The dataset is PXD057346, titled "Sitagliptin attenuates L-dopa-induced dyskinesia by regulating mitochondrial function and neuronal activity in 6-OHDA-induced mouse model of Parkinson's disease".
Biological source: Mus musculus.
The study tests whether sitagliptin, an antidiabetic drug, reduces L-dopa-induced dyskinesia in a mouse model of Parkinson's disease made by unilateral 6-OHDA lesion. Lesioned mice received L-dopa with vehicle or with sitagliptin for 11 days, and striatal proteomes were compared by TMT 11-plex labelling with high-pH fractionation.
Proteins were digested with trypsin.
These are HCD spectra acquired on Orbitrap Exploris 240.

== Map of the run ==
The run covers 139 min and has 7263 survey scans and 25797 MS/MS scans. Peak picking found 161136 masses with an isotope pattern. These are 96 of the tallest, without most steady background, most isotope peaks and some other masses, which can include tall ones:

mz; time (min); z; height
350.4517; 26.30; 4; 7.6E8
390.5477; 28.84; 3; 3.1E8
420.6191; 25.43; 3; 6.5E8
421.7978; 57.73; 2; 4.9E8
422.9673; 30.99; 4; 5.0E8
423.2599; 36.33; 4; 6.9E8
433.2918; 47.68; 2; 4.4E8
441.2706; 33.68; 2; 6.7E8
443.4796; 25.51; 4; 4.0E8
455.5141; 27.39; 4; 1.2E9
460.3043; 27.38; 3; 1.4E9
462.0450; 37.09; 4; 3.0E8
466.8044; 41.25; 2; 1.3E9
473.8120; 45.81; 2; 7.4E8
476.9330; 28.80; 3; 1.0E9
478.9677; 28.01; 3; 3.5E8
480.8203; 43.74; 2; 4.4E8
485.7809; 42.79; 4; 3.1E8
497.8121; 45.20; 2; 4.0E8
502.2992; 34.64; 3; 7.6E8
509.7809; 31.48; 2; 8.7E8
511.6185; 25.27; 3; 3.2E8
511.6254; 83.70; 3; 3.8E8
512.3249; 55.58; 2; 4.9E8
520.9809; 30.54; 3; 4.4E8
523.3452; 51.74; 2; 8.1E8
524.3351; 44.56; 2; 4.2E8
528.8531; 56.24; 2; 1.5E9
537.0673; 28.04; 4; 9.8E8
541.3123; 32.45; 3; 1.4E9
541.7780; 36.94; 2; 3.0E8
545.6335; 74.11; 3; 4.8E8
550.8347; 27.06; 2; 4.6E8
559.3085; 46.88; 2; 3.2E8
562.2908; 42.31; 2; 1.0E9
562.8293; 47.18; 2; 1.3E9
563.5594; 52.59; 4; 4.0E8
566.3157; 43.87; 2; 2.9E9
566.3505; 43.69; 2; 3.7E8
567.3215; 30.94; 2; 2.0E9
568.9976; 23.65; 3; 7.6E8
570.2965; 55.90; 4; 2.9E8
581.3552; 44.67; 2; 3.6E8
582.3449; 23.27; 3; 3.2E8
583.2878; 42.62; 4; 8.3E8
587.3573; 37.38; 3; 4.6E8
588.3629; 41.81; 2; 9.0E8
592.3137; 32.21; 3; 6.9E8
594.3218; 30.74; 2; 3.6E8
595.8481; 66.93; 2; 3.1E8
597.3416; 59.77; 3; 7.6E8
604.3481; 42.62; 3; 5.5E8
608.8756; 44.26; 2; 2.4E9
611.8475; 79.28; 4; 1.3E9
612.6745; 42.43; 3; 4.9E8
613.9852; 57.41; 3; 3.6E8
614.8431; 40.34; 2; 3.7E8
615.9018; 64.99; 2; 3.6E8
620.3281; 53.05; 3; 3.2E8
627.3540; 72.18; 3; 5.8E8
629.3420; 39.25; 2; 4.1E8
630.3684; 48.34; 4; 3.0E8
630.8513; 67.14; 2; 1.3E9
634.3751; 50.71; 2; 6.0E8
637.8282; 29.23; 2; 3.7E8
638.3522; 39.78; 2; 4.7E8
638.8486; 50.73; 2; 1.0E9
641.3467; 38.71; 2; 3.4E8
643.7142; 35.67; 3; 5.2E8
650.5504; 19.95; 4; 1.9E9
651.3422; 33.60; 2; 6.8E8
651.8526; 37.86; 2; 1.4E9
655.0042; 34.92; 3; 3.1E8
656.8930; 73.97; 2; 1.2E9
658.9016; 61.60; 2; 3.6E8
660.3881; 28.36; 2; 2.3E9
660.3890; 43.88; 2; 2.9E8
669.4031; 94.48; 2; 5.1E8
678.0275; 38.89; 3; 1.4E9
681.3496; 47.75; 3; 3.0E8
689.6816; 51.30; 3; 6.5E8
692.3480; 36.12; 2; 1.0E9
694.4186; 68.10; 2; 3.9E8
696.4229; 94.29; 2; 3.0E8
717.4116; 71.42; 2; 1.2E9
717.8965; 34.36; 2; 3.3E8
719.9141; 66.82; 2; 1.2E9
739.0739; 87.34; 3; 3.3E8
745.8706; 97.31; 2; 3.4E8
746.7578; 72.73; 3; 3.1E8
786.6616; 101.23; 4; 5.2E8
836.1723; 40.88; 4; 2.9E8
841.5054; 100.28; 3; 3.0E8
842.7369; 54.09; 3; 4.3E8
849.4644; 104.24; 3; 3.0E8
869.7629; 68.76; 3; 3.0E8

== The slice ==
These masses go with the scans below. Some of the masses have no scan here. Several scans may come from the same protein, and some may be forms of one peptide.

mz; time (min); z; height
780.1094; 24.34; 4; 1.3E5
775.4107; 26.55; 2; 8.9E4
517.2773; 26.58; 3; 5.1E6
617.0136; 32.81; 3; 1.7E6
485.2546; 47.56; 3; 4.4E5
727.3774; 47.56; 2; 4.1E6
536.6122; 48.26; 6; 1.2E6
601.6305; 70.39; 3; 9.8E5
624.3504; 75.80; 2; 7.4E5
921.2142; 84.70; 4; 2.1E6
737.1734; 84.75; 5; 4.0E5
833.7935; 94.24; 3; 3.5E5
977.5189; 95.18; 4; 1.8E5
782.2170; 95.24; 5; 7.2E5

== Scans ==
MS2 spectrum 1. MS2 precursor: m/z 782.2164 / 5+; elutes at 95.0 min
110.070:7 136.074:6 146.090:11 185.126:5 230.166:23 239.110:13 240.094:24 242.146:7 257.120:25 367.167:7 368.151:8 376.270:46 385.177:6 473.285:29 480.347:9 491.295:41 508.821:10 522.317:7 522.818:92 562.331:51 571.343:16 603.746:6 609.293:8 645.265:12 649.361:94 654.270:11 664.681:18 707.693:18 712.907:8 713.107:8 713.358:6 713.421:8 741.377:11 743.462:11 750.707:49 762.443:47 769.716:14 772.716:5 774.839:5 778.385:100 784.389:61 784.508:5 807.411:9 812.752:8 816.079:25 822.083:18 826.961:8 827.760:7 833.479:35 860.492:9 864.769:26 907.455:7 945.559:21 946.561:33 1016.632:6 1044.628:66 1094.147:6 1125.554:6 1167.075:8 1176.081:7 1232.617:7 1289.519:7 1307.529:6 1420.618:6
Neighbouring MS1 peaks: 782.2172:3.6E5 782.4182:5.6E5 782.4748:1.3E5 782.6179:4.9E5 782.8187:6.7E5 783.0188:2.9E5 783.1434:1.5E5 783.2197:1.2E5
Fragment annotation: {"376.270": "y1+", "491.295": "y2+", "562.331": "y3+", "649.361": "y4+", "762.443": "y5+", "833.479": "y6+", "946.561": "y7+", "945.559": "b5+", "473.285": "b5++", "1044.628": "b6+", "522.818": "b6++", "571.343": "b7++", "712.907": "b9++", "826.961": "b11++", "664.681": "b14+++", "707.693": "b15+++", "1125.554": "b16++", "750.707": "b16+++", "1176.081": "b17++", "784.389": "b17+++", "1232.617": "b18++", "822.083": "b18+++", "864.769": "b19+++", "907.455": "b20+++", "1167.075": "b17-H2O++", "1016.632": "a6+", "185.126": "int(LA)", "242.146": "int(IQ)", "257.120": "int(QQ)", "385.177": "int(QQQ)", "609.293": "int(PPWVE)", "110.070": "imm. H", "230.166": "whole tag"}
Best hit: (tmt)-K(tmt)SEAAVPPWVESHDEETIQQQILALSADK(tmt) [0.99]
Protein: Synapse-associated protein 1 (Syap1, Q9D5V6)

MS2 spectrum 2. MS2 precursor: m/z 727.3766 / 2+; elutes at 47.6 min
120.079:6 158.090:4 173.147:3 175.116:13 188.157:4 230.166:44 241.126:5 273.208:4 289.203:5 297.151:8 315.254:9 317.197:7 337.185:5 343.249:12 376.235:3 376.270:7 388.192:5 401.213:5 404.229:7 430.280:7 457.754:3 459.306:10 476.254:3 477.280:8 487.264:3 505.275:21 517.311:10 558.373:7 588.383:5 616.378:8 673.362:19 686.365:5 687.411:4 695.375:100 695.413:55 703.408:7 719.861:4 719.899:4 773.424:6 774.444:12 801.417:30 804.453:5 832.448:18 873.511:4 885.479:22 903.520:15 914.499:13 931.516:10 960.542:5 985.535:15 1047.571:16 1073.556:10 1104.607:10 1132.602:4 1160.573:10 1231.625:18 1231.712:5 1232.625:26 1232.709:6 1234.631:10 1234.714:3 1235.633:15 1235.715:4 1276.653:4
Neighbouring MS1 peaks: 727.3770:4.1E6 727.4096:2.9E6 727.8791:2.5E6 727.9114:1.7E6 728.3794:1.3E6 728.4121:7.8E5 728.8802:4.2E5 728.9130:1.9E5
Fragment annotation: {"175.116": "y1+", "317.197": "b1+", "404.229": "b2+", "505.275": "b3+", "673.362": "b5+", "801.417": "b6+", "914.499": "b7+", "985.535": "b8+", "1132.602": "b9+", "158.090": "y1-NH3+", "476.254": "y4-CH4SO+", "885.479": "y8-CH4SO+", "1073.556": "y10-CH4SO+", "487.264": "b3-H2O+", "289.203": "a1+", "376.235": "a2+", "477.280": "a3+", "773.424": "a6+", "1104.607": "a9+", "695.375": "precursor-CH4SO++", "297.151": "int(PAQ)", "120.079": "imm. F", "230.166": "whole tag"}
Best hit: (tmt)-SSTPAQLAFM(ox)R [0.99]
Protein: Host cell factor 1 (Hcfc1, Q61191)
Probable co-eluting peptide: (tmt)-ISSVSEVM(ox)K(tmt), 2+, precursor 727.41. Ions: y1+ 376.270, b2+ 430.280, b3+ 517.311, b4+ 616.378, b5+ 703.408, b6+ 832.448, b7+ 931.516

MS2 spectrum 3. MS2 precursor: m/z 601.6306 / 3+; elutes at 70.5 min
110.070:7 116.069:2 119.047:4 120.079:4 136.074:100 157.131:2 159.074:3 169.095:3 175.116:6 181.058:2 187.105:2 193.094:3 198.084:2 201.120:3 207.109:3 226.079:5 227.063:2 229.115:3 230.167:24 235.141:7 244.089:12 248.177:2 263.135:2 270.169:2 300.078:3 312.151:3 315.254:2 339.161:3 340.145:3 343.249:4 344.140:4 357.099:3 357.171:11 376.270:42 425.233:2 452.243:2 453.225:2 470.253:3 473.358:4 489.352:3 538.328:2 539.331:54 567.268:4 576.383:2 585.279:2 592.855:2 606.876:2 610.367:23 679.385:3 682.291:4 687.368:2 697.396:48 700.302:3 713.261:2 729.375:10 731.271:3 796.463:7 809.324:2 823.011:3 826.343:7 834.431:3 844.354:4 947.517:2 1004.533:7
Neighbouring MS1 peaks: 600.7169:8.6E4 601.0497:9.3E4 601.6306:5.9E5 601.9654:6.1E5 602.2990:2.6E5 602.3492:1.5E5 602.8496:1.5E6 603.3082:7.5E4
Fragment annotation: {"376.270": "y1+", "539.331": "y2+", "270.169": "y2++", "610.367": "y3+", "697.396": "y4+", "796.463": "y5+", "244.089": "b2+", "357.171": "b3+", "470.253": "b4+", "585.279": "b5+", "700.302": "b6+", "844.354": "b8+", "679.385": "y4-H2O+", "226.079": "b2-H2O+", "227.063": "b2-NH3+", "339.161": "b3-H2O+", "340.145": "b3-NH3+", "452.243": "b4-H2O+", "453.225": "b4-NH3+", "567.268": "b5-H2O+", "682.291": "b6-H2O+", "826.343": "b8-H2O+", "159.074": "int(SA)", "169.095": "int(VS-H2O)", "187.105": "int(VS)", "201.120": "int(DI-CO)", "229.115": "int(DI)", "235.141": "int(YV-CO)", "263.135": "int(YV)", "344.140": "int(LDD)", "136.074": "imm. Y", "230.167": "whole tag"}
Best hit: QDILDDSGYVSAYK(tmt) [0.99]
Protein: Tubulin polymerization-promoting protein family member 3 (Tppp3, Q9CRB6)

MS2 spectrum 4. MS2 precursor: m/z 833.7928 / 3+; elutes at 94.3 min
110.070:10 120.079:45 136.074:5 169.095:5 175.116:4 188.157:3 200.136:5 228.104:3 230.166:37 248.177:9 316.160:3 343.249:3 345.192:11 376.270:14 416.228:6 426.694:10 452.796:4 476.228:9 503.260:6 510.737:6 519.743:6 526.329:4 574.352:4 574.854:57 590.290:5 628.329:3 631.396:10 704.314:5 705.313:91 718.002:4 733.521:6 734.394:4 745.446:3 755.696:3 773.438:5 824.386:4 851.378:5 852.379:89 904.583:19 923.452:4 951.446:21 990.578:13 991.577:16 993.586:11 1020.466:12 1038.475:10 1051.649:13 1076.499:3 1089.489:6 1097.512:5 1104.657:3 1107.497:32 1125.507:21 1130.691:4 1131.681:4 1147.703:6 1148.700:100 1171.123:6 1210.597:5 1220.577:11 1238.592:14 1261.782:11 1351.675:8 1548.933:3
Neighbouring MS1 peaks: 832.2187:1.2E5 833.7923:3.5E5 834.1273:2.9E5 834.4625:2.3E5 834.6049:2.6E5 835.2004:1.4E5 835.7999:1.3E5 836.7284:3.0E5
Fragment annotation: {"376.270": "y1+", "733.521": "y2+", "904.583": "y4+", "452.796": "y4++", "1051.649": "y5+", "526.329": "y5++", "1148.700": "y6+", "574.854": "y6++", "1261.782": "y7+", "631.396": "y7++", "1548.933": "y10+", "345.192": "b1+", "416.228": "b2+", "503.260": "b3+", "590.290": "b4+", "705.313": "b5+", "852.379": "b6+", "951.446": "b7+", "1038.475": "b8+", "1125.507": "b9+", "1238.592": "b10+", "1351.675": "b11+", "1131.681": "y6-NH3+", "1020.466": "b8-H2O+", "1107.497": "b9-H2O+", "1220.577": "b10-H2O+", "824.386": "a6+", "923.452": "a7+", "1097.512": "a9+", "1210.597": "a10+", "773.438": "int(PFGNK(tmt))", "120.079": "imm. F", "230.166": "whole tag"}
Best hit: (tmt)-DASSDFVSSLLPFGNK(tmt)K(tmt) [0.99]
Protein: Rho GTPase-activating protein 6 (Arhgap6, O54834)

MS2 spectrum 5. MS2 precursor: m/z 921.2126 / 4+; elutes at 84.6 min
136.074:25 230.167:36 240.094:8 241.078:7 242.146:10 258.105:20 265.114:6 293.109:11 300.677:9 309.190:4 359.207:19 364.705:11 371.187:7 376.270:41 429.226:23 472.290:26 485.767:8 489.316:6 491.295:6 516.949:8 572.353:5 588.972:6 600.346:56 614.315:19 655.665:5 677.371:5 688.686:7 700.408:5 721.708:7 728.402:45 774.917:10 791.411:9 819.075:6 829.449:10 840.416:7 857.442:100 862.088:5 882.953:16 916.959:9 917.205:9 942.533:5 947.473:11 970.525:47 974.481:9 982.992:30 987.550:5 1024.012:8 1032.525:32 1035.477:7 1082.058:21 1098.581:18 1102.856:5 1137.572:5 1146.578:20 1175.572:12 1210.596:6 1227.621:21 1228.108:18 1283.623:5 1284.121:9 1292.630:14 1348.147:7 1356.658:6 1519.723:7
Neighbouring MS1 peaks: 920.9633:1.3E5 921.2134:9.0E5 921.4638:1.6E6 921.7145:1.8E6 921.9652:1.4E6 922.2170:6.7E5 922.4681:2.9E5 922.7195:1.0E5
Fragment annotation: {"376.270": "y1+", "491.295": "y2+", "677.371": "y3+", "791.411": "y4+", "1035.477": "y6+", "774.917": "y8++", "516.949": "y8+++", "882.953": "y10++", "588.972": "y10+++", "947.473": "y11++", "982.992": "y12++", "655.665": "y12+++", "1032.525": "y13++", "688.686": "y13+++", "1082.058": "y14++", "721.708": "y14+++", "1146.578": "y15++", "1228.108": "y16++", "819.075": "y16+++", "1292.630": "y17++", "862.088": "y17+++", "1356.658": "y18++", "359.207": "b1+", "472.290": "b2+", "600.346": "b3+", "728.402": "b4+", "857.442": "b5+", "970.525": "b6+", "1098.581": "b7+", "1227.621": "b8+", "1519.723": "b10+", "1102.856": "b23+++", "974.481": "y12-NH3++", "1024.012": "y13-NH3++", "1137.572": "y15-H2O++", "1283.623": "y17-H2O++", "1284.121": "y17-NH3++", "1348.147": "y18-NH3++", "840.416": "b5-NH3+", "1210.596": "b8-NH3+", "572.353": "a3+", "700.408": "a4+", "829.449": "a5+", "942.533": "a6+", "916.959": "precursor-NH3++++", "240.094": "int(QE-H2O)", "242.146": "int(LQ)", "258.105": "int(QE)", "265.114": "int(EY-CO)", "293.109": "int(EY)", "371.187": "int(QEL)", "136.074": "imm. Y", "230.167": "whole tag", "917.205": "precursor-NH3++++ isotope"}
Best hit: (tmt)-ELQQELQEYEVVAESEK(tmt)RDENWDK(tmt) [0.99]
Protein: Synapse-associated protein 1 (Syap1, Q9D5V6)

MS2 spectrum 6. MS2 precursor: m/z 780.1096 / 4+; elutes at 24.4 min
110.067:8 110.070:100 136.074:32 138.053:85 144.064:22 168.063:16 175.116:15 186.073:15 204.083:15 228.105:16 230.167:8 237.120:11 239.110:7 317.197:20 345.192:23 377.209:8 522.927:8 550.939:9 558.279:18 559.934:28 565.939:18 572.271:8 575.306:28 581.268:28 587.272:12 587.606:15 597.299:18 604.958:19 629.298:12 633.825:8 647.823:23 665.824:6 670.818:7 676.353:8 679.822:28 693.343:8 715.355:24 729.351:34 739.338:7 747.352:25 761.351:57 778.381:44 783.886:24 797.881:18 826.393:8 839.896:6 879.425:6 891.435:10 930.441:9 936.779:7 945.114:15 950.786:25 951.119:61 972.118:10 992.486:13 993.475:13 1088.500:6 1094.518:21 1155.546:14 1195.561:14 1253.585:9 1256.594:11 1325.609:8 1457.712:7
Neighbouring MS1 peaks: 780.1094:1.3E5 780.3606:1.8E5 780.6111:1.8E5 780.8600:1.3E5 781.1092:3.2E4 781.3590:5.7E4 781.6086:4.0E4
Fragment annotation: {"175.116": "y1+", "377.209": "y3+", "575.306": "y5+", "676.353": "y6+", "992.486": "y9+", "1155.546": "y10+", "1256.594": "y11+", "345.192": "b1+", "629.298": "b9++", "679.822": "b10++", "761.351": "b11++", "587.272": "b13+++", "558.279": "y5-NH3+", "670.818": "b10-H2O++", "317.197": "a1+", "138.053": "oxonium HexNAc fragment", "144.064": "oxonium HexNAc fragment", "168.063": "oxonium HexNAc-2H2O", "186.073": "oxonium HexNAc-H2O", "204.083": "oxonium HexNAc", "972.118": "Y0+++", "239.110": "int(HT)", "110.070": "imm. H", "136.074": "imm. Y", "230.167": "whole tag", "587.606": "b13+++ isotope"}
Best hit: (tmt)-DM(ox)PTGRQPETYHTYTTNTPTTTR plus O-linked sugar of composition HexNAc1 (+203.079 Da), site not determined [0.90]
Protein: Host cell factor 1 (Hcfc1, Q61191)

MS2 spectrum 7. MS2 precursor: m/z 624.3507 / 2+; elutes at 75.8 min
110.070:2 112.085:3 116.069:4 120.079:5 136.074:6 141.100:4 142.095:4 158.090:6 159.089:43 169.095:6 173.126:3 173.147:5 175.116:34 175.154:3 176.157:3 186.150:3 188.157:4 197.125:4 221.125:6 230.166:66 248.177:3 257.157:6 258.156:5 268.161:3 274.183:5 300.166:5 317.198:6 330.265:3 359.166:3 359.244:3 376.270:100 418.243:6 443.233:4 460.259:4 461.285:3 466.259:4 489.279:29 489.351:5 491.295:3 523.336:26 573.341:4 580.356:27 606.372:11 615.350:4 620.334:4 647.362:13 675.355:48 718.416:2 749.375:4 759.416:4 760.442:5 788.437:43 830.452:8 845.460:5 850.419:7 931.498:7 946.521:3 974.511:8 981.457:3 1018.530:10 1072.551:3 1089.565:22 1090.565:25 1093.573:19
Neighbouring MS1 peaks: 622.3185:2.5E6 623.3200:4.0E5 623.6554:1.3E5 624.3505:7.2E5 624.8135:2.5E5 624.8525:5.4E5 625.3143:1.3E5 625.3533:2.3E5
Fragment annotation: {"175.116": "y1+", "274.183": "y2+", "460.259": "y3+", "573.341": "y4+", "759.416": "y5+", "830.452": "y6+", "931.498": "y7+", "317.198": "b1+", "418.243": "b2+", "489.279": "b3+", "675.355": "b4+", "788.437": "b5+", "974.511": "b6+", "158.090": "y1-NH3+", "257.157": "y2-NH3+", "443.233": "y3-NH3+", "461.285": "a3+", "647.362": "a4+", "760.442": "a5+", "946.521": "a6+", "359.166": "int(TAW)", "112.085": "imm. R-NH3", "159.089": "imm. W", "230.166": "whole tag"}
Best hit: (tmt)-STAWLWVR [0.99]
Protein: Focadhesin (Focad, A2AKG8)

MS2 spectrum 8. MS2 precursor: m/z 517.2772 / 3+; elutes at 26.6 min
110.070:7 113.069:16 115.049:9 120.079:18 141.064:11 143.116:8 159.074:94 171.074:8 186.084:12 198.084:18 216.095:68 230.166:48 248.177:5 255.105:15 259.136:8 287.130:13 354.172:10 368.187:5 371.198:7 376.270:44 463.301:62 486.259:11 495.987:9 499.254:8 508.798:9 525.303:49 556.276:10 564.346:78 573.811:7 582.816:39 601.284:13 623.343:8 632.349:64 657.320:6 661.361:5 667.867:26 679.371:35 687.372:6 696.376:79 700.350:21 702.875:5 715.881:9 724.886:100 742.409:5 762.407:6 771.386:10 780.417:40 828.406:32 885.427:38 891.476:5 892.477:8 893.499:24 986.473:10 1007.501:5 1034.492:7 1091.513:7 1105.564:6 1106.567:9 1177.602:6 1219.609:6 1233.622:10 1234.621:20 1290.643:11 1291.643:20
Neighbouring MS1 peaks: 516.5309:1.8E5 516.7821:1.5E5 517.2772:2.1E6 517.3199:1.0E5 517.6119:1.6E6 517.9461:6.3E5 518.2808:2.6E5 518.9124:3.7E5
Fragment annotation: {"376.270": "y1+", "463.301": "y2+", "564.346": "y3+", "679.371": "y4+", "780.417": "y5+", "893.499": "y6+", "525.303": "y7++", "582.816": "y8++", "632.349": "y9++", "667.867": "y10++", "696.376": "y11++", "724.886": "y12++", "159.074": "b2+", "216.095": "b3+", "287.130": "b4+", "657.320": "b7+", "986.473": "b10+", "661.361": "y4-H2O+", "762.407": "y5-H2O+", "573.811": "y8-H2O++", "623.343": "y9-H2O++", "687.372": "y11-H2O++", "715.881": "y12-H2O++", "141.064": "b2-H2O+", "198.084": "b3-H2O+", "368.187": "b5-H2O+", "259.136": "a4+", "115.049": "int(GG)", "186.084": "int(GGA)", "371.198": "int(VDR)", "486.259": "int(DRLT)", "230.166": "whole tag"}
Best hit: TGGAVDRLTDTSK(tmt) [0.99]
Protein: Tubulin polymerization-promoting protein family member 3 (Tppp3, Q9CRB6)

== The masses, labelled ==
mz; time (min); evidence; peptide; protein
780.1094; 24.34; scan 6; (tmt)-DM(ox)PTGRQPETYHTYTTNTPTTTR with O-linked sugar of composition HexNAc1 (+203.079 Da) (unlocalised); Hcfc1
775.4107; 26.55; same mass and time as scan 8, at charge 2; TGGAVDRLTDTSK(tmt); Tppp3
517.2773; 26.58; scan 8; TGGAVDRLTDTSK(tmt); Tppp3
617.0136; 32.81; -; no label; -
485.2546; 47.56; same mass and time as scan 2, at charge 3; (tmt)-SSTPAQLAFM(ox)R; Hcfc1
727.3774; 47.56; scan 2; (tmt)-SSTPAQLAFM(ox)R; Hcfc1
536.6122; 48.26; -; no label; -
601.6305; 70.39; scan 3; QDILDDSGYVSAYK(tmt); Tppp3
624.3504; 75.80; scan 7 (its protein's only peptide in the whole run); (tmt)-STAWLWVR; Focad (rests on one peptide)
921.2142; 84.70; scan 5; (tmt)-ELQQELQEYEVVAESEK(tmt)RDENWDK(tmt); Syap1
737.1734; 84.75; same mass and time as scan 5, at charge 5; (tmt)-ELQQELQEYEVVAESEK(tmt)RDENWDK(tmt); Syap1
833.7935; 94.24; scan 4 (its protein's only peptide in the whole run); (tmt)-DASSDFVSSLLPFGNK(tmt)K(tmt); Arhgap6 (rests on one peptide)
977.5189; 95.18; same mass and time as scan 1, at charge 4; (tmt)-K(tmt)SEAAVPPWVESHDEETIQQQILALSADK(tmt); Syap1
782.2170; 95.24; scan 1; (tmt)-K(tmt)SEAAVPPWVESHDEETIQQQILALSADK(tmt); Syap1

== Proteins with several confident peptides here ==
- Scans 1 and 5: 2 peptides of Synapse-associated protein 1 (Syap1, Q9D5V6). These scans cover residues 133-161 and 333-356 of its 365 residues.
- Scans 2 and 6: 2 peptides of Host cell factor 1 (Hcfc1, Q61191). These scans cover residues 1226-1248 and 1950-1960 of its 2045 residues.
- Scans 3 and 8: 2 peptides of Tubulin polymerization-promoting protein family member 3 (Tppp3, Q9CRB6). These scans cover residues 118-130 and 152-165 of its 176 residues.